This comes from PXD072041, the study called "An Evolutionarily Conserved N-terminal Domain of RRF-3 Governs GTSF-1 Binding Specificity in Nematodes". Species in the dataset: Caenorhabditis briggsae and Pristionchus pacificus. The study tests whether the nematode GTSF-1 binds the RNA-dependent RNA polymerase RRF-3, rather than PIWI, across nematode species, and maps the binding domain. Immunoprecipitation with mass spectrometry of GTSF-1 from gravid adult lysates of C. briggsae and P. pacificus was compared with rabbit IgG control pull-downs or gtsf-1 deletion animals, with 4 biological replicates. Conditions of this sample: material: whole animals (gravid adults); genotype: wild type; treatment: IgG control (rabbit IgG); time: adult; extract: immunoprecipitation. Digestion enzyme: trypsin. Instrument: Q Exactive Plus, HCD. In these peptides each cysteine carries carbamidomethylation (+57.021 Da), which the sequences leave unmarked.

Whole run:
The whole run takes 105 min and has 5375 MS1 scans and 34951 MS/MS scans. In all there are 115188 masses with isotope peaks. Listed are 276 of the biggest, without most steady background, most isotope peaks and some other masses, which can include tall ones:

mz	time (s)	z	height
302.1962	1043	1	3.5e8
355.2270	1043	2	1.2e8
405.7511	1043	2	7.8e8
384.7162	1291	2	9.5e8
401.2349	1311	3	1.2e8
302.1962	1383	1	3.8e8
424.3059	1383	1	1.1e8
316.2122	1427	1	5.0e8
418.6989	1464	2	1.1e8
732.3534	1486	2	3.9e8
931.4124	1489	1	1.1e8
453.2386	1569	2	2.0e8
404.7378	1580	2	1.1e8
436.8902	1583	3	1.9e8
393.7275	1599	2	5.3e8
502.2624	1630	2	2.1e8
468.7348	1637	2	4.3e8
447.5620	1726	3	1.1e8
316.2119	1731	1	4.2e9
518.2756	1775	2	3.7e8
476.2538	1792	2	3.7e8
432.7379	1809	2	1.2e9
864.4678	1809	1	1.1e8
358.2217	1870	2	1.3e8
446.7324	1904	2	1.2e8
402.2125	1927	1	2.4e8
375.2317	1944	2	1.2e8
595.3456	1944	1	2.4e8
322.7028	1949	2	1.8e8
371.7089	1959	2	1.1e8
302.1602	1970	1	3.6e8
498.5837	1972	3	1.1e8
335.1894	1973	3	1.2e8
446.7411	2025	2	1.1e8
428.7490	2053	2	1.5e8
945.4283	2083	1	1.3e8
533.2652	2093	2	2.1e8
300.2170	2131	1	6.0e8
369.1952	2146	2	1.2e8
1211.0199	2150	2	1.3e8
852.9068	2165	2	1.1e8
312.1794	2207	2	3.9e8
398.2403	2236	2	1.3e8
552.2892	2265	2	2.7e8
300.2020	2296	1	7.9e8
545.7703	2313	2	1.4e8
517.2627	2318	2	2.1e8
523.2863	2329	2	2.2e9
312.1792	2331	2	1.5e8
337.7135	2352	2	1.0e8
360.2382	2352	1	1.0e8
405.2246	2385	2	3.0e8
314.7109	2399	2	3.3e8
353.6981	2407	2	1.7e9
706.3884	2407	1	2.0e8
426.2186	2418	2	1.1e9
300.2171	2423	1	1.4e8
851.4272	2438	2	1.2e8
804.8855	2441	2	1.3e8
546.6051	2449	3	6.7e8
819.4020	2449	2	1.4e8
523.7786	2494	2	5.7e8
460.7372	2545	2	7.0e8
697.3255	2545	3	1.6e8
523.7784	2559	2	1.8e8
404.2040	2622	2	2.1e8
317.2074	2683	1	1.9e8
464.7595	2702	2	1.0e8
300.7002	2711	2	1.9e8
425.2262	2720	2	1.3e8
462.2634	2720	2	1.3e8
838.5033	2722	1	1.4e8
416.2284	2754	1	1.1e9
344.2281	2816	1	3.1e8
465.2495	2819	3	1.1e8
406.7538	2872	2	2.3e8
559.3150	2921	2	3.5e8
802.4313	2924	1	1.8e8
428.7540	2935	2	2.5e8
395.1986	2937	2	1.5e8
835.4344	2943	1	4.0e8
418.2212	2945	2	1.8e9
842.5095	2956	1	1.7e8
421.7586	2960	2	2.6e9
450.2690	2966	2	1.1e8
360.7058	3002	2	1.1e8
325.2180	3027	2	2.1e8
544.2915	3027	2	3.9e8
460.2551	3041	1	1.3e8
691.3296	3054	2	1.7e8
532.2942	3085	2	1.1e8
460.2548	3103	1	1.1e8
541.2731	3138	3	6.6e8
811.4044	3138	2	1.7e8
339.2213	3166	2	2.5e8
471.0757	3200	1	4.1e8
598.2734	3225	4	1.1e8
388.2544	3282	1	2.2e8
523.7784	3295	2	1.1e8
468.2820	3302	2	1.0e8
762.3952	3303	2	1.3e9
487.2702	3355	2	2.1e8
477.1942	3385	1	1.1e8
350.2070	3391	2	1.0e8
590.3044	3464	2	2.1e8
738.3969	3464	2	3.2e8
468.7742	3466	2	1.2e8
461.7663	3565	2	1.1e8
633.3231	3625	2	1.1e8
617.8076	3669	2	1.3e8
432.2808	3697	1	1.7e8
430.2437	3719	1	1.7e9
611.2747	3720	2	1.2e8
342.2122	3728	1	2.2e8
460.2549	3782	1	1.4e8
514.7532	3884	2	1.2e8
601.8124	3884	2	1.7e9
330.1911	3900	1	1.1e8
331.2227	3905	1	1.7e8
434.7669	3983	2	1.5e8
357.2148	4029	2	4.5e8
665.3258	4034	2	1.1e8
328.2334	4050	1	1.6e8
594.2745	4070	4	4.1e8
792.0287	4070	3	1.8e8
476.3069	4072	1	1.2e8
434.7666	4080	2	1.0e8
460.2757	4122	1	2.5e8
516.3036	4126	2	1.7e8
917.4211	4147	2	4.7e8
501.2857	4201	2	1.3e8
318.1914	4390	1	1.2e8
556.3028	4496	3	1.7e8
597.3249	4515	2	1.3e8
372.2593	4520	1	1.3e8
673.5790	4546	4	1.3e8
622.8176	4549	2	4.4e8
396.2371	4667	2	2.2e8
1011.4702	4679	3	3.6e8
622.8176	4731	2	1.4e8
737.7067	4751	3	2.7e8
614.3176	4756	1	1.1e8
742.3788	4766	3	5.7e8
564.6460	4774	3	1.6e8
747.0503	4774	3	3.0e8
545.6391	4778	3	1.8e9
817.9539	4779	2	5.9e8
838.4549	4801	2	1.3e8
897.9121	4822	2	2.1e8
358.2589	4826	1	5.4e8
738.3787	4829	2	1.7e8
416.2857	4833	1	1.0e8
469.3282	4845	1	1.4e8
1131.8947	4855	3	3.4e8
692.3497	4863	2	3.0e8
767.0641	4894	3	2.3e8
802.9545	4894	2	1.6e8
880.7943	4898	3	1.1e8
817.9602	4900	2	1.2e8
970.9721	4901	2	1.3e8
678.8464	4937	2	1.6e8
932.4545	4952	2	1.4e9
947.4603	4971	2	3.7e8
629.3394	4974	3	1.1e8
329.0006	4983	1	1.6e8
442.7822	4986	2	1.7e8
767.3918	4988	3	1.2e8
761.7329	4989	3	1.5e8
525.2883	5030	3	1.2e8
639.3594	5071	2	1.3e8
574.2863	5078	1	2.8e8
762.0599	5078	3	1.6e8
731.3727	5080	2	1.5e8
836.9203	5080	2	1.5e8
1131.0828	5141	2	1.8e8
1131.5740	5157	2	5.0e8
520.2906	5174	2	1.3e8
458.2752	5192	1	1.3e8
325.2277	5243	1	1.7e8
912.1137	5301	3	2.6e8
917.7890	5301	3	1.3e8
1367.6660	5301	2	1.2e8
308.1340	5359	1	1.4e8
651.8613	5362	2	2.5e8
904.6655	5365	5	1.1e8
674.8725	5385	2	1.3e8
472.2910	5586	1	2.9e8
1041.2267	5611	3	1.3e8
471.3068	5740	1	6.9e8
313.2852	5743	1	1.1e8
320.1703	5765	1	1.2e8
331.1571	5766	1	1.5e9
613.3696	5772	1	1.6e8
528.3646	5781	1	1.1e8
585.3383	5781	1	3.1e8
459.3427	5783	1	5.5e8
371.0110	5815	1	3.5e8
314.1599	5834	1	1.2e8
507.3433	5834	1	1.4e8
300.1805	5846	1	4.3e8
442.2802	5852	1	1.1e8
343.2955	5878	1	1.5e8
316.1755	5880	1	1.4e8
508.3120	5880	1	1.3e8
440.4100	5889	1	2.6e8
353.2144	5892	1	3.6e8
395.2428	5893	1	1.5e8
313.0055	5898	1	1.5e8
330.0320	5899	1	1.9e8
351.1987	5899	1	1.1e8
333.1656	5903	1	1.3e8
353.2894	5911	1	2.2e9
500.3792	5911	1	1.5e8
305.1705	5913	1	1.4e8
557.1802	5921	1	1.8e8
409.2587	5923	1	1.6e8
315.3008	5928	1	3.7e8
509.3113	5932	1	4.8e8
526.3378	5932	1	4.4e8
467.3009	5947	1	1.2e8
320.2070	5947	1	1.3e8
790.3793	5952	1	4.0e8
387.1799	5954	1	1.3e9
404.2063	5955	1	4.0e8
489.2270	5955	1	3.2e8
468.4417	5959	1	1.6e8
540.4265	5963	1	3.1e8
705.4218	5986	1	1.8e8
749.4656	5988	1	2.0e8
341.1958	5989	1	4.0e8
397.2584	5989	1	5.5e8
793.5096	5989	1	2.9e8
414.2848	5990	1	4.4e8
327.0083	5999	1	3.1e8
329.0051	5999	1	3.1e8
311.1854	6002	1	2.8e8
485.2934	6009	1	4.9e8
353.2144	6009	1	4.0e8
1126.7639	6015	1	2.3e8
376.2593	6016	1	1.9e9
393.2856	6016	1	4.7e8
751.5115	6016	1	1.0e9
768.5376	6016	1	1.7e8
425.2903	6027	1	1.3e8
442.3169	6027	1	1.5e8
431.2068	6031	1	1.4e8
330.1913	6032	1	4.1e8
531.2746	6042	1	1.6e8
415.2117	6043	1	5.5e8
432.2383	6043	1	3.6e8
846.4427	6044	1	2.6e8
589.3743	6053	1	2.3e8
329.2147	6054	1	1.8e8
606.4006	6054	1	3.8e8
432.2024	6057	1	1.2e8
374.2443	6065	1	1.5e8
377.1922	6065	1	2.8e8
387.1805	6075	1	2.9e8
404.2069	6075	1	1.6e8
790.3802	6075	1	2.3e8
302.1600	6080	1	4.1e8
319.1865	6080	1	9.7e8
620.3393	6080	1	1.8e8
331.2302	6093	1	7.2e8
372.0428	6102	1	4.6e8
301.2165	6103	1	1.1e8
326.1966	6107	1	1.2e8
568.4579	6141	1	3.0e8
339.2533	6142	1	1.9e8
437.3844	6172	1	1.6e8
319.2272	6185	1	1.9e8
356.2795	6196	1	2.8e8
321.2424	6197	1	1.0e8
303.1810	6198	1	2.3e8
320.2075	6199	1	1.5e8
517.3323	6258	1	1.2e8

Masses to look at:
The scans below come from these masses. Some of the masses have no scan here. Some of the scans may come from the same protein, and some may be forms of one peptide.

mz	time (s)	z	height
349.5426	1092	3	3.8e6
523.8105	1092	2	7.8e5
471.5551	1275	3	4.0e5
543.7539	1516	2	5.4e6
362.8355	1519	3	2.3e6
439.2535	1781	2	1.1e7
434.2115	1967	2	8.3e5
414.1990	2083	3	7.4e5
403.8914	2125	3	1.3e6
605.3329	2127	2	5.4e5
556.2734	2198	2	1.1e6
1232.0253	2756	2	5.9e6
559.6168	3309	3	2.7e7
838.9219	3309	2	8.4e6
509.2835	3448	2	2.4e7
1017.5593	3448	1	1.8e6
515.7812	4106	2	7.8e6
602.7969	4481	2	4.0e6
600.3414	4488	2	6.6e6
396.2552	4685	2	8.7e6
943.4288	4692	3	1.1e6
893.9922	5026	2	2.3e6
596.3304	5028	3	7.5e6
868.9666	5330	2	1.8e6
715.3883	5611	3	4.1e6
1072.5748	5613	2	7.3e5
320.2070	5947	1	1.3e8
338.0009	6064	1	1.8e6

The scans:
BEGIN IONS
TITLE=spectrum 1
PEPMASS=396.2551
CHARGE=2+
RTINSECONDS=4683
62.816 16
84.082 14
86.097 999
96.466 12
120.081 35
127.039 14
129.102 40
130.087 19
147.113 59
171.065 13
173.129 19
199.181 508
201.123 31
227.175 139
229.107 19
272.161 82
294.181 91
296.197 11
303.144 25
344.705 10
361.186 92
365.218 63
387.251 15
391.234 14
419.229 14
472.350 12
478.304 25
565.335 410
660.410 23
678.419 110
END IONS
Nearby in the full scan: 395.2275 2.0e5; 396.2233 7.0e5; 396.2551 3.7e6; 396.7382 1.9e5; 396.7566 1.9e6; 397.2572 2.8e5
Sequence: LLSLAFK [0.99]
Source protein: Prohibitin (WBGene00094721, A0A2A6BV29, Pristionchus pacificus)
Peak labels: 84.08 is imm. K-NH3; 86.10 is imm. L/I; 120.08 is imm. F; 129.10 is y1-H2O; 130.09 is y1-NH3; 147.11 is y1; 173.13 is int(LS-CO); 199.18 is a2; 201.12 is int(LS); 227.18 is b2; 272.16 is int(SLA); 294.18 is y2; 296.20 is b3-H2O; 365.22 is y3; 387.25 is precursor-H2O^2; 419.23 is int(SLAF); 478.30 is y4; 565.34 is y5; 660.41 is y6-H2O; 678.42 is y6

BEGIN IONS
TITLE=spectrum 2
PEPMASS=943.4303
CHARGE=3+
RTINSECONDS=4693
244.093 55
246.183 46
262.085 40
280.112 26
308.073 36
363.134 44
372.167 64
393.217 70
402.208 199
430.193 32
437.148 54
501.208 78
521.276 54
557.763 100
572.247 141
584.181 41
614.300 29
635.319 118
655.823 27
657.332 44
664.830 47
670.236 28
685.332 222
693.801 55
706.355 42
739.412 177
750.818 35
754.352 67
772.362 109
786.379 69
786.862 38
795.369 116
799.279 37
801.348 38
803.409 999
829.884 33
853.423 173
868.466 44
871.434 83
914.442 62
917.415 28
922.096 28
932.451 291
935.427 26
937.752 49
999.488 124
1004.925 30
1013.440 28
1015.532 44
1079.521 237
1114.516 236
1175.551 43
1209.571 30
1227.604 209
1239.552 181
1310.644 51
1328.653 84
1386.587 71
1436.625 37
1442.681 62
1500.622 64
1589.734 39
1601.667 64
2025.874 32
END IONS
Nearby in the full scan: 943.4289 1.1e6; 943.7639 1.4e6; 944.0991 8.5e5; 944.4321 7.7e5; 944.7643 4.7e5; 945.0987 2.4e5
Sequence: AYHEALSVQDITNM[Oxidation]CFEPANQM[Oxidation]VK [0.99]
Source protein: Splicing factor 3B subunit 4 (WBGene00112300, A0A2A6D3X6, Pristionchus pacificus)
Peak labels: 244.09 is int(QD); 246.18 is y2; 262.09 is int(NM[Oxidation]); 308.07 is int(M[Oxidation]C); 363.13 is int(TNM[Oxidation]); 372.17 is b3; 393.22 is y3; 402.21 is y7^2; 430.19 is int(SVQD); 437.15 is int(CFE); 501.21 is b4; 521.28 is y4; 557.76 is b10^2; 572.25 is b5; 584.18 is int(M[Oxidation]CFE); 614.30 is b11^2; 635.32 is y5; 655.82 is b12-H2O^2; 657.33 is a6; 664.83 is b12^2; 685.33 is b6; 693.80 is y11^2; 706.36 is y6; 739.41 is y7-CH4SO; 750.82 is y12^2; 754.35 is b7-H2O; 772.36 is b7; 786.38 is y7-NH3; 786.86 is b14-NH3^2; 795.37 is b14^2; 801.35 is y13^2; 803.41 is y7; 853.42 is b8-H2O; 871.43 is b8; 914.44 is y8-H2O; 922.10 is precursor-CH4SO^3; 932.45 is y8; 937.75 is precursor-NH3^3; 999.49 is b9; 1004.93 is b17-NH3^2; 1013.44 is b17^2; 1079.52 is y9; 1114.52 is b10; 1175.55 is y10-CH4SO; 1227.60 is b11; 1239.55 is y10; 1310.64 is b12-H2O; 1328.65 is b12; 1386.59 is y11; 1436.63 is y12-CH4SO; 1442.68 is b13; 1500.62 is y12; 1589.73 is b14; 1601.67 is y13; 2025.87 is b17

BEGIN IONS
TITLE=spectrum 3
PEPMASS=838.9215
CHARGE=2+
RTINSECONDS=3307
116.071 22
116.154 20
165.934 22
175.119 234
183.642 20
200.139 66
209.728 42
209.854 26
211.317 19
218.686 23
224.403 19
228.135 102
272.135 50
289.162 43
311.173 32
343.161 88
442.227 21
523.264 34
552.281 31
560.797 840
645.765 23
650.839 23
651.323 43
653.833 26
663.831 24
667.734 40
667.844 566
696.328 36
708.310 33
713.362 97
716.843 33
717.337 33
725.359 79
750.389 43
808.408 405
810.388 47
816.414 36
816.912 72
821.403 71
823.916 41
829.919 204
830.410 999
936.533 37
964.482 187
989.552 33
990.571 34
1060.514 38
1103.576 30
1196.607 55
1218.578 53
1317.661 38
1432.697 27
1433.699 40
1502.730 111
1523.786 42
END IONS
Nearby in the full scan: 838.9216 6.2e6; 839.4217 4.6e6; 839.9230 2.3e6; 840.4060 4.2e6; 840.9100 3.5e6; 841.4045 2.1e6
Sequence: NLDVDRPSYTNLNR [0.99]
Source protein: Splicing factor 3B subunit 4 (WBGene00112300, A0A2A6D3X6, Pristionchus pacificus)
Peak labels: 175.12 is y1; 200.14 is a2; 228.14 is b2; 272.14 is y2-NH3; 289.16 is y2; 343.16 is b3; 442.23 is b4; 552.28 is y9-NH3^2; 560.80 is y9^2; 667.84 is y11^2; 696.33 is b6-NH3; 713.36 is b6; 716.84 is y12-NH3^2; 725.36 is y12^2; 829.92 is precursor-H2O^2; 830.41 is precursor-NH3^2; 964.48 is y8; 1060.51 is b9; 1218.58 is y10-NH3; 1317.66 is y11-NH3; 1432.70 is y12-NH3; 1433.70 is y12-NH3 13C; 1502.73 is b13

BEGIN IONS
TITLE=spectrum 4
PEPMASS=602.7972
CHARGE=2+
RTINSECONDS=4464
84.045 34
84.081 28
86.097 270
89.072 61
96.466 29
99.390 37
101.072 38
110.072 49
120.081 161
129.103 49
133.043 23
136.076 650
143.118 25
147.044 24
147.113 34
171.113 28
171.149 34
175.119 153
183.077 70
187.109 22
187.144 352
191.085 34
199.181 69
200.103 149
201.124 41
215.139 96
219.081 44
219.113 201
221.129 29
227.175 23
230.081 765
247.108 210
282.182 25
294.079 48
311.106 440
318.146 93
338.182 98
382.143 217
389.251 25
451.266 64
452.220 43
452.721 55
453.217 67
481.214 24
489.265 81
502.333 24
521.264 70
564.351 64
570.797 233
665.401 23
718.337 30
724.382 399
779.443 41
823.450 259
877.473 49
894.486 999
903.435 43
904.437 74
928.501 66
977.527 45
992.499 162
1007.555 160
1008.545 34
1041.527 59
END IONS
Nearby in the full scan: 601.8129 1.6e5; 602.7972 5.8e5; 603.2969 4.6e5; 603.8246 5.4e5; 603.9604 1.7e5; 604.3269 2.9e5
Sequence: YM[Oxidation]AVCLLYR [0.99]
Source protein: Splicing factor 3B subunit 4 (WBGene00112300, A0A2A6D3X6, Pristionchus pacificus)
Peak labels: 86.10 is imm. L/I; 133.04 is imm. C(cam); 136.08 is imm. Y; 143.12 is int(AV-CO); 171.11 is int(AV); 175.12 is y1; 191.09 is int(M[Oxidation]A-CO); 199.18 is int(LL-CO); 219.08 is int(M[Oxidation]A); 227.18 is int(LL); 247.11 is b2-CH4SO; 311.11 is b2; 318.15 is b3-CH4SO; 338.18 is y2; 382.14 is b3; 451.27 is y3; 453.22 is a4; 481.21 is b4; 489.27 is y8-CH4SO^2; 521.26 is y8^2; 564.35 is y4; 570.80 is precursor-CH4SO^2; 724.38 is y5; 823.45 is y6; 894.49 is y7; 977.53 is y8-CH4SO; 1041.53 is y8

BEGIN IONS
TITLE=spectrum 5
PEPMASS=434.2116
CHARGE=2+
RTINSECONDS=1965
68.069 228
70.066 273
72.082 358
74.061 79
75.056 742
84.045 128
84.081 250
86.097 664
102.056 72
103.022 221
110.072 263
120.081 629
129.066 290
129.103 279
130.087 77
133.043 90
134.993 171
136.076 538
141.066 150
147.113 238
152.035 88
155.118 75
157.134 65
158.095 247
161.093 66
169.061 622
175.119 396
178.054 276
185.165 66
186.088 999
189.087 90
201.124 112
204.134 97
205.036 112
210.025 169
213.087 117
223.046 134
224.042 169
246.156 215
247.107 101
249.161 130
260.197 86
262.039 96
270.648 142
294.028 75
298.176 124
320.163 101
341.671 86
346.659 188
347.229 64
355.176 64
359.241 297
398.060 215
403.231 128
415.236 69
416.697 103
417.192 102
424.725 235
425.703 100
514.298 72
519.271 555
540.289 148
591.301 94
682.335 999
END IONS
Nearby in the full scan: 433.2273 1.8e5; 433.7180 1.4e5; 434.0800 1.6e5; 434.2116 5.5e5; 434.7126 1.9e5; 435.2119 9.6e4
Sequence: GQYCLAR [0.80] / none of these [0.20]
Source protein: Splicing factor 3B subunit 4 (WBGene00112300, A0A2A6D3X6, Pristionchus pacificus), if the peptide is right
Peak labels: 84.05 is imm. Q-NH3; 86.10 is imm. L/I; 133.04 is imm. C(cam); 136.08 is imm. Y; 169.06 is b2-NH3; 175.12 is y1; 186.09 is b2; 246.16 is y2; 341.67 is y5^2; 359.24 is y3; 519.27 is y4; 682.34 is y5

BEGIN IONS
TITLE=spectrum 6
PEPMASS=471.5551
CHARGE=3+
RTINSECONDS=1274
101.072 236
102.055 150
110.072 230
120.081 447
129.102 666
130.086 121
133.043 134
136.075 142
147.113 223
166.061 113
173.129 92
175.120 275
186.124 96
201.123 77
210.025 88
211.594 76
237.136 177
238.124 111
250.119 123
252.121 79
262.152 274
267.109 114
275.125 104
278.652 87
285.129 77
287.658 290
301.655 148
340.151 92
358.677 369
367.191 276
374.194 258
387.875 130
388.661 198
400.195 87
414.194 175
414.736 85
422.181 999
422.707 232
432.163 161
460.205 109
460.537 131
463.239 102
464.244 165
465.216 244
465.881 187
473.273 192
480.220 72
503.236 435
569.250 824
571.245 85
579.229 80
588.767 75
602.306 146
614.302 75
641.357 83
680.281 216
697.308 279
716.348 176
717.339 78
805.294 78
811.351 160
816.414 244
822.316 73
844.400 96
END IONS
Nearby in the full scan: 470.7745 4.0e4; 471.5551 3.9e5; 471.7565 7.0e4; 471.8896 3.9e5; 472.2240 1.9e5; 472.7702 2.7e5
Sequence: VHHEVNQFCSR [0.99]
Source protein: Band 7 domain-containing protein (WBGene00305025, A0A8R1V5E1, Pristionchus pacificus)
Peak labels: 101.07 is imm. Q; 102.06 is imm. E; 110.07 is imm. H; 120.08 is imm. F; 133.04 is imm. C(cam); 175.12 is y1; 211.59 is y3^2; 237.14 is b2; 252.12 is b4^2; 262.15 is y2; 267.11 is int(HE); 275.13 is int(HH); 285.13 is y4^2; 301.66 is b5^2; 340.15 is y5-H2O^2; 358.68 is b6^2; 374.19 is b3; 414.19 is b7-NH3^2; 422.18 is y3; 422.71 is b7^2; 465.88 is precursor-NH3^3; 480.22 is int(HEVN); 503.24 is b4; 569.25 is y4; 588.77 is y9^2; 602.31 is b5; 680.28 is y5-NH3; 697.31 is y5; 716.35 is b6; 811.35 is y6; 816.41 is a7; 844.40 is b7

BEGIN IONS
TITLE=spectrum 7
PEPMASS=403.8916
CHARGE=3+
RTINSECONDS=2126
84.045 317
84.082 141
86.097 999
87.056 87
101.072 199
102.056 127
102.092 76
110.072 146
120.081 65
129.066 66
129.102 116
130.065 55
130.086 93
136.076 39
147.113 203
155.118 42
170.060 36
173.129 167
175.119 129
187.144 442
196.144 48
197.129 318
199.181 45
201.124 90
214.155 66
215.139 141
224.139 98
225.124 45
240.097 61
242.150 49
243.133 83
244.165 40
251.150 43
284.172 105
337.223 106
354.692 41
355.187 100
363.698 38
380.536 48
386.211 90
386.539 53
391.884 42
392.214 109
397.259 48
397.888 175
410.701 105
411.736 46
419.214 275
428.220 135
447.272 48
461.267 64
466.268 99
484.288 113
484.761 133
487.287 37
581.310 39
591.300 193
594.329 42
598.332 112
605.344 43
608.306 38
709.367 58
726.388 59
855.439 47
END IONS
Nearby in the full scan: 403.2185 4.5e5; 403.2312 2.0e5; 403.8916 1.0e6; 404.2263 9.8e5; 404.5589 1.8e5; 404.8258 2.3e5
Sequence: QLIEQNSLHK [0.99]
Source protein: Uncharacterized protein (WBGene00273533, A0A2A6B617, Pristionchus pacificus)
Peak labels: 84.05 is imm. E-H2O; 84.08 is imm. K-NH3; 86.10 is imm. L/I; 87.06 is imm. N; 101.07 is a1; 102.06 is imm. E; 110.07 is imm. H; 129.10 is y1-H2O; 130.09 is y1-NH3; 147.11 is y1; 173.13 is int(SL-CO); 201.12 is int(SL); 214.16 is a2; 215.14 is int(IE-CO); 224.14 is b2-H2O; 225.12 is b2-NH3; 242.15 is b2; 243.13 is int(IE); 251.15 is int(LH); 284.17 is y2; 337.22 is b3-H2O; 354.69 is y6-H2O^2; 355.19 is y6-NH3^2; 363.70 is y6^2; 397.26 is y3; 397.89 is precursor-H2O^3; 419.21 is y7-H2O^2; 428.22 is y7^2; 466.27 is b4-H2O; 484.29 is y4; 484.76 is y8^2; 581.31 is y5-NH3; 594.33 is b5-H2O; 598.33 is y5; 709.37 is y6-NH3; 855.44 is y7

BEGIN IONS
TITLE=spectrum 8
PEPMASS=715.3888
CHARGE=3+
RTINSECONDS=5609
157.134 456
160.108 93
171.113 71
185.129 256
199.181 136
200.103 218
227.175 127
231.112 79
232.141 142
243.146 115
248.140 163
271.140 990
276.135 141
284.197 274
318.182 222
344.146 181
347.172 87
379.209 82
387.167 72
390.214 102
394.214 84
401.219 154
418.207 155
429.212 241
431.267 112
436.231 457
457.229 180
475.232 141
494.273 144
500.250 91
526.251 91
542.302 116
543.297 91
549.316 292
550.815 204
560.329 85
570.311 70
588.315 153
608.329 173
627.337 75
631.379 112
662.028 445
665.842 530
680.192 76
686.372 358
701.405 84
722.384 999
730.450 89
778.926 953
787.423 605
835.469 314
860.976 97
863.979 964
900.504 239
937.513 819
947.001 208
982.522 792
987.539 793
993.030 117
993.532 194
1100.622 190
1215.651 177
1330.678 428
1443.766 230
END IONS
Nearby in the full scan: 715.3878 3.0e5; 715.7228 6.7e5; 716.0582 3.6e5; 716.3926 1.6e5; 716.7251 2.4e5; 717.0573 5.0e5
Sequence: AAQFGLLLDDISITHLGFGR [0.99]
Source protein: Prohibitin (WBGene00094721, A0A2A6BV29, Pristionchus pacificus)
Peak labels: 171.11 is int(GL); 199.18 is int(LL-CO); 200.10 is int(AQ); 227.18 is int(LL); 232.14 is y2; 243.15 is a3; 248.14 is int(QF-CO); 271.14 is b3; 276.14 is int(QF); 284.20 is int(GLL); 318.18 is int(FGL); 344.15 is int(LDD); 347.17 is int(AQF); 379.21 is y3; 390.21 is a4; 394.21 is y7^2; 418.21 is b4; 431.27 is int(FGLL); 436.23 is y4; 457.23 is int(LLDD); 475.23 is b5; 494.27 is y9^2; 542.30 is y10-NH3^2; 549.32 is y5; 550.82 is y10^2; 588.32 is b6; 608.33 is y11^2; 665.84 is y12^2; 686.37 is y6; 701.41 is b7; 722.38 is y13^2; 778.93 is y14^2; 787.42 is y7; 835.47 is y15^2; 863.98 is y16^2; 900.50 is y8; 937.51 is y17^2; 987.54 is y9; 993.03 is y18-NH3^2; 993.53 is y18-NH3^2 13C; 1100.62 is y10; 1215.65 is y11; 1330.68 is y12; 1443.77 is y13

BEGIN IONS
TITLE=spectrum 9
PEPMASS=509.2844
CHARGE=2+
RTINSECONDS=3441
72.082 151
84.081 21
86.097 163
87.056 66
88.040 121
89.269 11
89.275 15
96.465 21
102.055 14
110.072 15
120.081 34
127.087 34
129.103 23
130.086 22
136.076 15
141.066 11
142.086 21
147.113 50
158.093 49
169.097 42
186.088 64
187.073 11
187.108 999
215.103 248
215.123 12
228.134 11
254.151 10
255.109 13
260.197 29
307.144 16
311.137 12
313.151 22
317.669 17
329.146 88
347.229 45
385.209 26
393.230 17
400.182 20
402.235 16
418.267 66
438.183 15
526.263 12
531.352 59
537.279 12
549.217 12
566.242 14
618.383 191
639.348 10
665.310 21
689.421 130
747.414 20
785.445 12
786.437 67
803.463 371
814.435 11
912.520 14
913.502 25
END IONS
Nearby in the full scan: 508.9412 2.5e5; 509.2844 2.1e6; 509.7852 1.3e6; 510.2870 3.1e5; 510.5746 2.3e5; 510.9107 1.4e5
Sequence: DVNASIASIK [0.99]
Source protein: Splicing factor 3B subunit 4 (WBGene00112300, A0A2A6D3X6, Pristionchus pacificus)
Peak labels: 72.08 is imm. V; 84.08 is imm. K-NH3; 86.10 is imm. L/I; 87.06 is imm. N; 88.04 is a1; 129.10 is y1-H2O; 130.09 is y1-NH3; 147.11 is y1; 158.09 is int(NA-CO); 186.09 is int(NA); 187.11 is a2; 215.10 is b2; 260.20 is y2; 311.14 is b3-H2O; 329.15 is b3; 347.23 is y3; 393.23 is y8-H2O^2; 400.18 is b4; 402.24 is y8^2; 418.27 is y4; 531.35 is y5; 618.38 is y6; 689.42 is y7; 785.45 is y8-H2O; 786.44 is y8-NH3; 803.46 is y8

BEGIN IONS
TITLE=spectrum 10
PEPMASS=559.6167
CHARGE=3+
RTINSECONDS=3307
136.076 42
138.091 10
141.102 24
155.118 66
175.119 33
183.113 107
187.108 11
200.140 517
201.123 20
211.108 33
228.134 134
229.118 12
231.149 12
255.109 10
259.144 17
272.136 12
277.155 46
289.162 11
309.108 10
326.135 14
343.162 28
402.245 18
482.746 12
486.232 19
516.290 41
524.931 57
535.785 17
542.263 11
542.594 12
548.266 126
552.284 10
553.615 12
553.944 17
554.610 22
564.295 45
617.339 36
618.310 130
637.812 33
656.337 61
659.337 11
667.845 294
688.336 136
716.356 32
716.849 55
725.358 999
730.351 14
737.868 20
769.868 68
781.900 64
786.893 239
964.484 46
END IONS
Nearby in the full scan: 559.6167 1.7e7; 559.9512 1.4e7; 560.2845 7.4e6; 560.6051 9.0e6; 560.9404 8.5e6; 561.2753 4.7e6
Same neutral mass as scan 3, at another charge and at about the same time. The peaks in common include that scan's b2, b3, y1, y2, y8, y11^2 and y12^2.
Sequence: NLDVDRPSYTNLNR [0.99]
Source protein: Splicing factor 3B subunit 4 (WBGene00112300, A0A2A6D3X6, Pristionchus pacificus)
Peak labels: 136.08 is imm. Y; 175.12 is y1; 200.14 is a2; 201.12 is int(LD-CO); 211.11 is b2-NH3; 228.13 is b2; 229.12 is int(LD); 272.14 is y2-NH3; 289.16 is y2; 326.14 is b3-NH3; 343.16 is b3; 402.25 is y3; 482.75 is y8^2; 486.23 is int(DVDR); 516.29 is y4; 552.28 is y9-NH3^2; 553.62 is precursor-H2O^3; 553.94 is precursor-NH3^3; 617.34 is y5; 618.31 is y10^2; 659.34 is y11-NH3^2; 667.85 is y11^2; 716.36 is y12-H2O^2; 716.85 is y12-NH3^2; 725.36 is y12^2; 781.90 is y13^2; 964.48 is y8

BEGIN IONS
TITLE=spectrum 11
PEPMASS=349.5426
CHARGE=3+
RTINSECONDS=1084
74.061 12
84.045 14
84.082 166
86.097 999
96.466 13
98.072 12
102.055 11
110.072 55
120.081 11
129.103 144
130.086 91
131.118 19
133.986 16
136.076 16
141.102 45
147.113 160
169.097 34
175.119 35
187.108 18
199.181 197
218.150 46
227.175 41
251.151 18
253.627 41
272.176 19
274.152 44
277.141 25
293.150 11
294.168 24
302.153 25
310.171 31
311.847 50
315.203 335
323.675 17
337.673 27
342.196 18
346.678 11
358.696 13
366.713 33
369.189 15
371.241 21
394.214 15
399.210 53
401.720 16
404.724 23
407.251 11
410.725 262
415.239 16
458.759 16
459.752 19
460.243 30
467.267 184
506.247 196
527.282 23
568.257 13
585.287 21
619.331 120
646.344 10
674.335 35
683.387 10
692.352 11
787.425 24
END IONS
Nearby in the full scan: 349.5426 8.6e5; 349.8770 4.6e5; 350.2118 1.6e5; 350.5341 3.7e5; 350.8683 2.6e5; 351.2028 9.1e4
Sequence: ILHRPDPAK [0.99]
Source protein: Prohibitin (WBGene00094721, A0A2A6BV29, Pristionchus pacificus)
Peak labels: 74.06 is y1^2; 84.08 is imm. K-NH3; 86.10 is imm. L/I; 110.07 is imm. H; 129.10 is y1-H2O; 130.09 is y1-NH3; 141.10 is int(PA-CO); 147.11 is y1; 169.10 is int(PA); 199.18 is a2; 218.15 is y2; 227.18 is b2; 251.15 is int(LH); 274.15 is y7^3; 294.17 is int(HR); 311.85 is y8^3; 315.20 is y3; 342.20 is y6^2; 366.71 is b6^2; 369.19 is int(RPD); 401.72 is y7-H2O^2; 407.25 is int(LHR); 410.73 is y7^2; 415.24 is b7^2; 458.76 is y8-NH3^2; 467.27 is y8^2; 506.25 is int(HRPD); 527.28 is y5; 683.39 is y6

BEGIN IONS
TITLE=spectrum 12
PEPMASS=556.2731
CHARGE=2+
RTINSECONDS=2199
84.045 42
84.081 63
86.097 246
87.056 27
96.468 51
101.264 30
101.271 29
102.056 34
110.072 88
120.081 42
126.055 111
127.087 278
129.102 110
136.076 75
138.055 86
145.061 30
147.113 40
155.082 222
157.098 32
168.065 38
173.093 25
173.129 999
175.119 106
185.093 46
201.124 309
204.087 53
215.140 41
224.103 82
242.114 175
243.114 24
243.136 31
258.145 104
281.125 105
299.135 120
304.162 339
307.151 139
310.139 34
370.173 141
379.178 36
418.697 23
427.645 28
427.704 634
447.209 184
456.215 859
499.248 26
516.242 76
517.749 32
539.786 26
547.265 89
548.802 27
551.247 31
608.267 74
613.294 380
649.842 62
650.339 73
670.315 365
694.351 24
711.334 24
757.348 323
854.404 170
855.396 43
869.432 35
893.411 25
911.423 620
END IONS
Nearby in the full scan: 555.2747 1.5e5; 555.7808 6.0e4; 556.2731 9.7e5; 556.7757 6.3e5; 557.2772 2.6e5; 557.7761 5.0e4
Sequence: SIGPSGPPDER [0.99]
Source protein: Splicing factor 3B subunit 4 (WBGene00112300, A0A2A6D3X6, Pristionchus pacificus)
Peak labels: 84.05 is imm. E-H2O; 86.10 is imm. L/I; 102.06 is imm. E; 127.09 is int(GP-CO); 145.06 is int(SG); 155.08 is int(GP); 157.10 is int(PS-CO); 173.13 is a2; 175.12 is y1; 185.09 is int(PS); 201.12 is b2; 224.10 is int(GPS-H2O); 242.11 is int(GPS); 258.15 is b3; 299.14 is int(GPSG); 304.16 is y2; 307.15 is y5^2; 310.14 is int(PPD); 370.17 is y7-H2O^2; 379.18 is y7^2; 418.70 is y8-H2O^2; 427.70 is y8^2; 447.21 is y9-H2O^2; 456.22 is y9^2; 499.25 is b6; 516.24 is y4; 547.27 is precursor-H2O^2; 551.25 is int(PSGPPD); 613.29 is y5; 670.32 is y6; 757.35 is y7; 854.40 is y8; 893.41 is y9-H2O; 911.42 is y9

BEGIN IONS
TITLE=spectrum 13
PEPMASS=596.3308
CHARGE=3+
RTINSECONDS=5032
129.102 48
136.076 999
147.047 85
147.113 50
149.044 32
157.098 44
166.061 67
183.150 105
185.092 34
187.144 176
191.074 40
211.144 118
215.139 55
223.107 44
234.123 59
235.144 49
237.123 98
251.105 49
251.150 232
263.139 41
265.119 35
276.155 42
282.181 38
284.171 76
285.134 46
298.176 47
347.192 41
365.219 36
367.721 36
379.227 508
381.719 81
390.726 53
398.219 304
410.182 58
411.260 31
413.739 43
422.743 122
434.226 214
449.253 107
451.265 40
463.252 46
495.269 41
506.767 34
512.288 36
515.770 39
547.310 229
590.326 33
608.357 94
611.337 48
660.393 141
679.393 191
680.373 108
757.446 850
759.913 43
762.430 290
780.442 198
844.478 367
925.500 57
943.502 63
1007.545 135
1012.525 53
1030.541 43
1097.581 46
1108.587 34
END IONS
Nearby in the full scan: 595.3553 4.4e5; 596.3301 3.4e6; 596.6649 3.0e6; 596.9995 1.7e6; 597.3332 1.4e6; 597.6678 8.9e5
Sequence: IHFPLATYSPLISAEK [0.99]
Source protein: Splicing factor 3B subunit 4 (WBGene00112300, A0A2A6D3X6, Pristionchus pacificus)
Peak labels: 129.10 is y1-H2O; 136.08 is imm. Y; 147.11 is y1; 157.10 is int(SP-CO); 183.15 is int(PL-CO); 185.09 is int(SP); 211.14 is int(PL); 223.11 is int(YS-CO); 237.12 is int(TY-CO); 251.11 is int(YS); 251.15 is b2; 265.12 is int(TY); 276.16 is y2; 282.18 is int(PLA); 285.13 is int(HF); 298.18 is int(SPL); 347.19 is y3; 379.23 is y7^2; 381.72 is b7-H2O^2; 390.73 is b7^2; 398.22 is b3; 411.26 is int(SPLI); 413.74 is y8-H2O^2; 422.74 is y8^2; 434.23 is y4; 463.25 is b8-H2O^2; 495.27 is b4; 506.77 is b9-H2O^2; 515.77 is b9^2; 547.31 is y5; 608.36 is b5; 611.34 is int(PLISAE); 660.39 is y6; 679.39 is b6; 757.45 is y7; 759.91 is y14-H2O^2; 762.43 is b7-H2O; 780.44 is b7; 844.48 is y8; 925.50 is b8-H2O; 943.50 is b8; 1007.55 is y9; 1012.53 is b9-H2O; 1030.54 is b9; 1108.59 is y10

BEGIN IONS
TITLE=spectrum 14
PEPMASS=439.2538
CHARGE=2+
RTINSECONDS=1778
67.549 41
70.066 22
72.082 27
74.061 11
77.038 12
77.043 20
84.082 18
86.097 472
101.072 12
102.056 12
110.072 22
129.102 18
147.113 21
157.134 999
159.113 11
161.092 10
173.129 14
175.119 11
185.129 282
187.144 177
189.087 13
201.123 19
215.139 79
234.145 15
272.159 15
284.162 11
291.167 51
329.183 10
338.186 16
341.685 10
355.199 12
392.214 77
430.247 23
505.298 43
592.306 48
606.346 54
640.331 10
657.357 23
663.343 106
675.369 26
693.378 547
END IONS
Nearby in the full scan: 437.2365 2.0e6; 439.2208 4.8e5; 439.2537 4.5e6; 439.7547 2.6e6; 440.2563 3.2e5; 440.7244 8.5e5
Sequence: AISTITGSK [0.99]
Source protein: Prohibitin (WBGene00094721, A0A2A6BV29, Pristionchus pacificus)
Peak labels: 74.06 is imm. T; 84.08 is imm. K-NH3; 86.10 is imm. L/I; 129.10 is y1-H2O; 147.11 is y1; 157.13 is a2; 161.09 is int(ST-CO); 173.13 is int(IS-CO); 185.13 is b2; 187.14 is int(TI-CO); 189.09 is int(ST); 201.12 is int(IS); 215.14 is int(TI); 234.15 is y2; 272.16 is b3; 291.17 is y3; 338.19 is y7-H2O^2; 355.20 is b4-H2O; 392.21 is y4; 430.25 is precursor-H2O^2; 505.30 is y5; 606.35 is y6; 675.37 is y7-H2O; 693.38 is y7

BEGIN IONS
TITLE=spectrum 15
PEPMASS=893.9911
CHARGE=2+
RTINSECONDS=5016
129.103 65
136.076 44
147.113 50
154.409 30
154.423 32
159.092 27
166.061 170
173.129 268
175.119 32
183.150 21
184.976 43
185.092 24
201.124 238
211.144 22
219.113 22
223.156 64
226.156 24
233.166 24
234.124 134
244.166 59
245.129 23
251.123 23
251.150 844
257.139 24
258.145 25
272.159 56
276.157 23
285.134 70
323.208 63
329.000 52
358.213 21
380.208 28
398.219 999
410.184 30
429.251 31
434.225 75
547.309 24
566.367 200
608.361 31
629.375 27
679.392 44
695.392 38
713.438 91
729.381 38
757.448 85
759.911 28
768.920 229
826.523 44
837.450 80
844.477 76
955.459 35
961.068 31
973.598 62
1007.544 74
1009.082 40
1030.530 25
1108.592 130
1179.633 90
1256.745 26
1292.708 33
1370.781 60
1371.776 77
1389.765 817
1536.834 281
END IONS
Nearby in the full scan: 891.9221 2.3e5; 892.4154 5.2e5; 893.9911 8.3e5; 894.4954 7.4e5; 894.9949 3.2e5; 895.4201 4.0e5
The same neutral mass as scan 13, at another charge and at about the same time. The peaks in common include that scan's y1, y2, y4, y5, y7, y8, y9 and y10.
Sequence: IHFPLATYSPLISAEK [0.99]
Source protein: Splicing factor 3B subunit 4 (WBGene00112300, A0A2A6D3X6, Pristionchus pacificus)
Peak labels: 129.10 is y1-H2O; 136.08 is imm. Y; 147.11 is y1; 173.13 is int(IS-CO); 183.15 is int(PL-CO); 185.09 is int(SP); 201.12 is int(IS); 211.14 is int(PL); 223.16 is a2; 245.13 is int(FP); 251.15 is b2; 257.14 is int(HF-CO); 258.15 is y2-H2O; 272.16 is int(ISA); 276.16 is y2; 285.13 is int(HF); 358.21 is int(FPL); 380.21 is b3-H2O; 398.22 is b3; 429.25 is int(FPLA); 434.23 is y4; 547.31 is y5; 608.36 is b5; 679.39 is b6; 695.39 is y13^2; 757.45 is y7; 759.91 is y14-H2O^2; 768.92 is y14^2; 837.45 is y15^2; 844.48 is y8; 1007.54 is y9; 1030.53 is b9; 1108.59 is y10; 1179.63 is y11; 1292.71 is y12; 1389.77 is y13; 1536.83 is y14

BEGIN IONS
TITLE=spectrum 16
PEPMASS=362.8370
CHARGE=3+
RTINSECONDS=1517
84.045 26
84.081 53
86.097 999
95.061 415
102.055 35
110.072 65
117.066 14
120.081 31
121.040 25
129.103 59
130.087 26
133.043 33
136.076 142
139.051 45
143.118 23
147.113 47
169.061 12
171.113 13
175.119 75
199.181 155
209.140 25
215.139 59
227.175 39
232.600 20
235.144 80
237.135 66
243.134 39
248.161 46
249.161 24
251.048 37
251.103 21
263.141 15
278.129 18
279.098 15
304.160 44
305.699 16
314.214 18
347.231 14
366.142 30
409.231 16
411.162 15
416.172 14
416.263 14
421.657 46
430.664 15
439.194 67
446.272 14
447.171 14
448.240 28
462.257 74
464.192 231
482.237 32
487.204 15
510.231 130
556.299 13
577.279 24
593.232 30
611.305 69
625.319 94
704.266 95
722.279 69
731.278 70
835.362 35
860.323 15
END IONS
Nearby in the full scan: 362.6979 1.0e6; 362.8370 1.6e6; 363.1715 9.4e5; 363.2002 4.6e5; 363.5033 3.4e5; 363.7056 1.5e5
Sequence: HVSDALCER [0.95]
Source protein: Prohibitin (WBGene00094721, A0A2A6BV29, Pristionchus pacificus)
Peak labels: 84.05 is imm. E-H2O; 86.10 is imm. L/I; 102.06 is imm. E; 110.07 is imm. H; 133.04 is imm. C(cam); 175.12 is y1; 209.14 is a2; 232.60 is y3^2; 237.14 is b2; 304.16 is y2; 439.19 is b4; 464.19 is y3; 482.24 is a5; 510.23 is b5; 577.28 is y4

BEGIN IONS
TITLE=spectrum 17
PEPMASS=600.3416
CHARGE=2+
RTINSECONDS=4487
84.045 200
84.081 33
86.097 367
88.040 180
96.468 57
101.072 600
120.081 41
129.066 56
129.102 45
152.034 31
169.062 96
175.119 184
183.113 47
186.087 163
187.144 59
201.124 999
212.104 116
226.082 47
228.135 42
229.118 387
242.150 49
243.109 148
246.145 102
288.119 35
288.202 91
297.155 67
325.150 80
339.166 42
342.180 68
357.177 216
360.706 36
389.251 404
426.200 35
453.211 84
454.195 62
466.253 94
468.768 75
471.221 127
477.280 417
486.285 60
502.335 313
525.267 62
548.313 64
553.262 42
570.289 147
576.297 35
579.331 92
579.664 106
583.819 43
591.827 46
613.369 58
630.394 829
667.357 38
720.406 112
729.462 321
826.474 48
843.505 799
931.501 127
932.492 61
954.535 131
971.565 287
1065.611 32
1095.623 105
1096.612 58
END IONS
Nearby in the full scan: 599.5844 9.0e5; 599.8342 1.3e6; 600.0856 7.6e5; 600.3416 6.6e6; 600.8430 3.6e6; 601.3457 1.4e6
Sequence: DLQNVQITLR [0.99]
Source protein: Prohibitin (WBGene00094721, A0A2A6BV29, Pristionchus pacificus)
Peak labels: 84.05 is imm. Q-NH3; 86.10 is imm. L/I; 88.04 is a1; 101.07 is imm. Q; 175.12 is y1; 201.12 is a2; 228.14 is int(VQ); 229.12 is b2; 242.15 is int(LQ); 243.11 is int(QN); 288.20 is y2; 339.17 is b3-H2O; 342.18 is int(QNV); 357.18 is b3; 389.25 is y3; 453.21 is b4-H2O; 454.20 is b4-NH3; 471.22 is b4; 477.28 is y8-H2O^2; 486.29 is y8^2; 502.34 is y4; 553.26 is b5-NH3; 570.29 is b5; 591.83 is precursor-NH3^2; 613.37 is y5-NH3; 630.39 is y5; 729.46 is y6; 826.47 is y7-NH3; 843.51 is y7; 954.54 is y8-NH3; 971.57 is y8

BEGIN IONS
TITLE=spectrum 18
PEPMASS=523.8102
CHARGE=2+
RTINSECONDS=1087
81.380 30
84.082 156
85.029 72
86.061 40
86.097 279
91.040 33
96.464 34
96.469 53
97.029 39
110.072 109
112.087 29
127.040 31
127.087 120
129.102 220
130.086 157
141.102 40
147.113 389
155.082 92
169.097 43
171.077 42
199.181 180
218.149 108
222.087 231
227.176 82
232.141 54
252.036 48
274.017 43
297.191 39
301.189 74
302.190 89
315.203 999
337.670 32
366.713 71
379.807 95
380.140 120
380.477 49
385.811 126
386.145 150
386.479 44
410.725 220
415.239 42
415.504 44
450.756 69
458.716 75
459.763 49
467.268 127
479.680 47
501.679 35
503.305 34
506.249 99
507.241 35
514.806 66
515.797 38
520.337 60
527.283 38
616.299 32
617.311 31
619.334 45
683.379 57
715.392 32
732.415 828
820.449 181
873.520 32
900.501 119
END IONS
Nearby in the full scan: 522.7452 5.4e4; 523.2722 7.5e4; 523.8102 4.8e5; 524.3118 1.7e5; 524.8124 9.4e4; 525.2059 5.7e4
The same neutral mass as scan 11, at another charge and at about the same time. Shared peaks include scan 11's b7^2, y1, y2, y3, y5, y6, y7^2 and y8^2.
Sequence: ILHRPDPAK [0.99]
Source protein: Prohibitin (WBGene00094721, A0A2A6BV29, Pristionchus pacificus)
Peak labels: 84.08 is imm. K-NH3; 86.10 is imm. L/I; 110.07 is imm. H; 112.09 is imm. R-NH3; 129.10 is y1-H2O; 130.09 is y1-NH3; 141.10 is int(PA-CO); 147.11 is y1; 169.10 is int(PA); 199.18 is a2; 218.15 is y2; 227.18 is b2; 297.19 is y3-H2O; 315.20 is y3; 366.71 is b6^2; 410.73 is y7^2; 415.24 is b7^2; 450.76 is b8^2; 467.27 is y8^2; 503.31 is b4-NH3; 506.25 is int(HRPD); 514.81 is precursor-H2O^2; 520.34 is b4; 527.28 is y5; 683.38 is y6; 715.39 is b6-NH3; 732.42 is b6; 820.45 is y7; 900.50 is b8

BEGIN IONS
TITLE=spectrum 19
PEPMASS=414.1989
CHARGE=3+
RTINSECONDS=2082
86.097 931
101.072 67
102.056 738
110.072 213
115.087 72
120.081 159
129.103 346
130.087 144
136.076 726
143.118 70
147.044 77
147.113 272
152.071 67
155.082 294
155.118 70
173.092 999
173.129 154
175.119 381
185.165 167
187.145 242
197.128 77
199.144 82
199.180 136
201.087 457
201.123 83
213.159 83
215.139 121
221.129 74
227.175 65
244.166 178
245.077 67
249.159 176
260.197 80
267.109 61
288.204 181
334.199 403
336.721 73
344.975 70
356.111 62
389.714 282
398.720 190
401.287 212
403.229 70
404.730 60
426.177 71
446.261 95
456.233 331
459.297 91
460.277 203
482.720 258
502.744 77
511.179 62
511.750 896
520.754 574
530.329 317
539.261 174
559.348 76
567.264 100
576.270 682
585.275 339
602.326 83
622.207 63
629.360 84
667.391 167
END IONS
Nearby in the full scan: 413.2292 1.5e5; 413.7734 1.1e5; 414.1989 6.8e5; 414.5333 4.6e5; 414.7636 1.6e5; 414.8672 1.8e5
Sequence: AEEDEHEILR [0.99]
Source protein: Uncharacterized protein (WBGene00273533, A0A2A6B617, Pristionchus pacificus)
Peak labels: 86.10 is imm. L/I; 102.06 is imm. E; 110.07 is imm. H; 173.09 is a2; 175.12 is y1; 199.18 is int(IL-CO); 201.09 is b2; 227.18 is int(IL); 245.08 is int(ED); 267.11 is int(EH); 288.20 is y2; 334.20 is y5^2; 389.71 is y6-H2O^2; 398.72 is y6^2; 401.29 is y3; 456.23 is y7^2; 511.18 is int(EDEH); 511.75 is y8-H2O^2; 520.75 is y8^2; 530.33 is y4; 576.27 is y9-H2O^2; 585.28 is y9^2; 667.39 is y5

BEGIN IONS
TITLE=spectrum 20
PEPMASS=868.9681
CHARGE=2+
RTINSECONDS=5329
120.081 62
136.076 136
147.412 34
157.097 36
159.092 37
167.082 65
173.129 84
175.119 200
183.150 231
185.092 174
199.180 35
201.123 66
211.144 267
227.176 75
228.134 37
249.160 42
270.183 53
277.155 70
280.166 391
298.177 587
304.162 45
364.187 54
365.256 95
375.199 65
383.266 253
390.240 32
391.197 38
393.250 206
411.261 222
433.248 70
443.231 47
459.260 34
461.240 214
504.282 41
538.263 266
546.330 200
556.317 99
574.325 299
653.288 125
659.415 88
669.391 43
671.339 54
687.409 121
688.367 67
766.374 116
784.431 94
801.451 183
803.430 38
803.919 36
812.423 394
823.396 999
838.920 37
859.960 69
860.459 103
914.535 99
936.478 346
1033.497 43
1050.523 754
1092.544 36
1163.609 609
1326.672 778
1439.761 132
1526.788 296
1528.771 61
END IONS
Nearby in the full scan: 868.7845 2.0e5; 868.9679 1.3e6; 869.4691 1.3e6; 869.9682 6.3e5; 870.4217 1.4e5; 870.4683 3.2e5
Sequence: LPSIYLNIGLDYAER [0.99]
Source protein: Prohibitin (WBGene00094721, A0A2A6BV29, Pristionchus pacificus)
Peak labels: 136.08 is imm. Y; 157.10 is int(PS-CO); 167.08 is int(PS-H2O); 173.13 is int(SI-CO); 175.12 is y1; 183.15 is a2; 185.09 is int(PS); 201.12 is int(SI); 211.14 is b2; 228.13 is int(LN); 249.16 is int(IY-CO); 270.18 is a3; 277.16 is int(IY); 280.17 is b3-H2O; 298.18 is b3; 304.16 is y2; 364.19 is int(SIY); 375.20 is y3; 383.27 is a4; 390.24 is int(IYL); 391.20 is int(YLN); 393.25 is b4-H2O; 411.26 is b4; 461.24 is int(PSIY); 504.28 is int(IYLN); 538.26 is y4; 546.33 is a5; 556.32 is b5-H2O; 574.33 is b5; 653.29 is y5; 659.42 is a6; 669.39 is b6-H2O; 687.41 is b6; 688.37 is int(PSIYLN); 766.37 is y6; 784.43 is b7-NH3; 801.45 is b7; 812.42 is y14^2; 823.40 is y7; 859.96 is precursor-H2O^2; 860.46 is precursor-NH3^2; 914.54 is b8; 936.48 is y8; 1033.50 is y9-NH3; 1050.52 is y9; 1163.61 is y10; 1326.67 is y11; 1439.76 is y12; 1526.79 is y13

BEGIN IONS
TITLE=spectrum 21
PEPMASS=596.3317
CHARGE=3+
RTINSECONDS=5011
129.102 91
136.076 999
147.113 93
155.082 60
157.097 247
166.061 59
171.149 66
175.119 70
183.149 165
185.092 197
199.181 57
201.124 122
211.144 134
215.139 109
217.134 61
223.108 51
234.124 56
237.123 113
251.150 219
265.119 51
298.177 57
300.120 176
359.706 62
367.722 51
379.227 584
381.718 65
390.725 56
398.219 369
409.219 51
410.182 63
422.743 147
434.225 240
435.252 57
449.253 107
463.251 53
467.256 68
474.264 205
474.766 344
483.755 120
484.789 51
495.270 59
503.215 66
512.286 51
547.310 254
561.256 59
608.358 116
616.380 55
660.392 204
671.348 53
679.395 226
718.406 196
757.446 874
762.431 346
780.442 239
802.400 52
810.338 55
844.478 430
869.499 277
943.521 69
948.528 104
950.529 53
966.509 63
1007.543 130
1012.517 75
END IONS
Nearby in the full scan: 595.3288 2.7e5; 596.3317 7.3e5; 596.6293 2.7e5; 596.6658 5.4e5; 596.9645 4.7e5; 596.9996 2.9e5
The same precursor as scan 13 and at about the same time. The peaks in common include scan 13's y4, y5, y6, y7, y7^2, y8, y8^2 and y9.
Sequence: IHFPLATYSPLISAEK [0.99]
Source protein: Splicing factor 3B subunit 4 (WBGene00112300, A0A2A6D3X6, Pristionchus pacificus)
Peak labels: 129.10 is y1-H2O; 136.08 is imm. Y; 147.11 is y1; 157.10 is int(SP-CO); 183.15 is int(PL-CO); 185.09 is int(SP); 201.12 is int(IS); 211.14 is int(PL); 237.12 is int(TY-CO); 251.15 is b2; 265.12 is int(TY); 298.18 is int(SPL); 379.23 is y7^2; 381.72 is b7-H2O^2; 390.73 is b7^2; 398.22 is b3; 422.74 is y8^2; 434.23 is y4; 463.25 is b8-H2O^2; 495.27 is b4; 547.31 is y5; 608.36 is b5; 660.39 is y6; 679.40 is b6; 757.45 is y7; 762.43 is b7-H2O; 780.44 is b7; 844.48 is y8; 1007.54 is y9; 1012.52 is b9-H2O

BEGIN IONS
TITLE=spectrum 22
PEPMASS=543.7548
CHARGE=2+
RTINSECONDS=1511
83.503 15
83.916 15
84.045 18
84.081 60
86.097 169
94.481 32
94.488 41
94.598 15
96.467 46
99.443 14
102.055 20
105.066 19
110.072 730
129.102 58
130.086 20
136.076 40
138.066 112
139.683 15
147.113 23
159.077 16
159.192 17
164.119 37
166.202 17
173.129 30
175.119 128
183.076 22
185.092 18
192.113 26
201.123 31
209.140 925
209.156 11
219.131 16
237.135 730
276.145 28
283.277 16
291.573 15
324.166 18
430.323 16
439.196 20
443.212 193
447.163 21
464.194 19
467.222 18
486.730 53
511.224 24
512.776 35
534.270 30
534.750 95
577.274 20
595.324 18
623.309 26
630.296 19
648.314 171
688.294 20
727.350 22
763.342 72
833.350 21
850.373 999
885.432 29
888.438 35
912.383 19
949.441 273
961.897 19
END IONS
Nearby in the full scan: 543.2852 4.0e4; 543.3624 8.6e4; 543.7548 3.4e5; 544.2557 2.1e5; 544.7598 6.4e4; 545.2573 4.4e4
Same neutral mass as scan 16, in a different charge state and at about the same time. Shared peaks include that scan's b2, b4, y1, y3 and y4.
Sequence: HVSDALCER [0.99]
Source protein: Prohibitin (WBGene00094721, A0A2A6BV29, Pristionchus pacificus)
Peak labels: 84.05 is imm. E-H2O; 86.10 is imm. L/I; 102.06 is imm. E; 110.07 is imm. H; 175.12 is y1; 209.14 is a2; 237.14 is b2; 324.17 is b3; 439.20 is b4; 447.16 is y3-NH3; 464.19 is y3; 534.75 is precursor-H2O^2; 577.27 is y4; 595.32 is a6; 623.31 is b6; 630.30 is y5-H2O; 648.31 is y5; 763.34 is y6; 833.35 is y7-NH3; 850.37 is y7; 912.38 is b8; 949.44 is y8

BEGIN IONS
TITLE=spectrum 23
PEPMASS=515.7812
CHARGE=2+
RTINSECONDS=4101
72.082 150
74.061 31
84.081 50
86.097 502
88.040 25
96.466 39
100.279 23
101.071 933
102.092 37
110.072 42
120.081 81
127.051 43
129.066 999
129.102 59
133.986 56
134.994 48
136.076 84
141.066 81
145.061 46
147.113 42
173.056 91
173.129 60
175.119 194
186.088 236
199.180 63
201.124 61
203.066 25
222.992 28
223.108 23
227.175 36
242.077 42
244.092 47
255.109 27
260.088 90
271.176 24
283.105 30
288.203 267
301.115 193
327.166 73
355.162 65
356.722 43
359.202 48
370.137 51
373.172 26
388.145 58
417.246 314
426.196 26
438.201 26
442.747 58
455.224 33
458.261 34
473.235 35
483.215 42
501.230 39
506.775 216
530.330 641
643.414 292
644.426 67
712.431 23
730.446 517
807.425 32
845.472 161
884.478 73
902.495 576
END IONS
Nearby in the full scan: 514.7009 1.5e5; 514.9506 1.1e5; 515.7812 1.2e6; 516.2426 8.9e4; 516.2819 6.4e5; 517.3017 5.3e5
Sequence: GAGDSLIELR [0.99]
Source protein: Prohibitin (WBGene00094721, A0A2A6BV29, Pristionchus pacificus)
Peak labels: 86.10 is imm. L/I; 88.04 is imm. D; 101.07 is a2; 129.07 is b2; 145.06 is int(GD-CO); 173.06 is int(GD); 173.13 is int(SL-CO); 175.12 is y1; 186.09 is b3; 199.18 is int(LI-CO); 201.12 is int(SL); 203.07 is int(DS); 227.18 is int(LI); 242.08 is int(GDS-H2O); 244.09 is int(AGD); 260.09 is int(GDS); 271.18 is y2-NH3; 283.11 is b4-H2O; 288.20 is y2; 301.12 is b4; 356.72 is y6-H2O^2; 370.14 is b5-H2O; 373.17 is int(GDSL); 388.15 is b5; 417.25 is y3; 442.75 is y8-H2O^2; 473.24 is a6; 501.23 is b6; 506.78 is precursor-H2O^2; 530.33 is y4; 643.41 is y5; 712.43 is y6-H2O; 730.45 is y6; 845.47 is y7; 884.48 is y8-H2O; 902.50 is y8

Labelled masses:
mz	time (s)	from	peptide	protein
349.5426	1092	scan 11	ILHRPDPAK	Prohibitin (A0A2A6BV29)
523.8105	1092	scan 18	ILHRPDPAK	Prohibitin (A0A2A6BV29)
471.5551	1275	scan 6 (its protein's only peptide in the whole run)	VHHEVNQFCSR	Band 7 domain-containing protein (A0A8R1V5E1) (rests on one peptide)
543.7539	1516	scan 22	HVSDALCER	Prohibitin (A0A2A6BV29)
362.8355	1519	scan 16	HVSDALCER	Prohibitin (A0A2A6BV29)
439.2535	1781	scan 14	AISTITGSK	Prohibitin (A0A2A6BV29)
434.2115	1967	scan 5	GQYCLAR (uncertain)	Splicing factor 3B subunit 4 (A0A2A6D3X6), if the peptide is right
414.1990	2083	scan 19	AEEDEHEILR	Uncharacterized protein (A0A2A6B617)
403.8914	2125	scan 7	QLIEQNSLHK	Uncharacterized protein (A0A2A6B617)
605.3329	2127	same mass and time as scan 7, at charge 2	QLIEQNSLHK	Uncharacterized protein (A0A2A6B617)
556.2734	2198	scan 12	SIGPSGPPDER	Splicing factor 3B subunit 4 (A0A2A6D3X6)
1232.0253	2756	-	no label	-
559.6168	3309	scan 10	NLDVDRPSYTNLNR	Splicing factor 3B subunit 4 (A0A2A6D3X6)
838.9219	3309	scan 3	NLDVDRPSYTNLNR	Splicing factor 3B subunit 4 (A0A2A6D3X6)
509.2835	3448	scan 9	DVNASIASIK	Splicing factor 3B subunit 4 (A0A2A6D3X6)
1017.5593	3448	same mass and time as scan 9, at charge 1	DVNASIASIK	Splicing factor 3B subunit 4 (A0A2A6D3X6)
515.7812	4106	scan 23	GAGDSLIELR	Prohibitin (A0A2A6BV29)
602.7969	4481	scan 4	YM[Oxidation]AVCLLYR	Splicing factor 3B subunit 4 (A0A2A6D3X6)
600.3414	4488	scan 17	DLQNVQITLR	Prohibitin (A0A2A6BV29)
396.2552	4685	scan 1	LLSLAFK	Prohibitin (A0A2A6BV29)
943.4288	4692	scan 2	AYHEALSVQDITNM[Oxidation]CFEPANQM[Oxidation]VK	Splicing factor 3B subunit 4 (A0A2A6D3X6)
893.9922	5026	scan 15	IHFPLATYSPLISAEK	Splicing factor 3B subunit 4 (A0A2A6D3X6)
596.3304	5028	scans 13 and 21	IHFPLATYSPLISAEK	Splicing factor 3B subunit 4 (A0A2A6D3X6)
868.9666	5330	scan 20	LPSIYLNIGLDYAER	Prohibitin (A0A2A6BV29)
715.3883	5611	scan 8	AAQFGLLLDDISITHLGFGR	Prohibitin (A0A2A6BV29)
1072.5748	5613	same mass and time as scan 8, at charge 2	AAQFGLLLDDISITHLGFGR	Prohibitin (A0A2A6BV29)
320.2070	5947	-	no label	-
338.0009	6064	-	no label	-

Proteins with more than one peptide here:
- Scans 1, 8, 11, 14, 16, 17, 18, 20, 22 and 23: 8 peptides of Prohibitin (WBGene00094721, A0A2A6BV29, Pristionchus pacificus). These scans cover residues 78-120, 152-180 and 226-242 of its 277 residues.
- Scans 2, 3, 4, 9, 10, 12, 13, 15 and 21: 6 peptides of Splicing factor 3B subunit 4 (WBGene00112300, A0A2A6D3X6, Pristionchus pacificus). These scans cover residues 246-259, 295-334, 342-350, 357-366 and 1546-1556 of its 3612 residues. Scan 5 may belong here too.
- Scans 7 and 19: 2 peptides of Uncharacterized protein (WBGene00273533, A0A2A6B617, Pristionchus pacificus). These scans cover residues 446-455 and 459-468 of its 596 residues.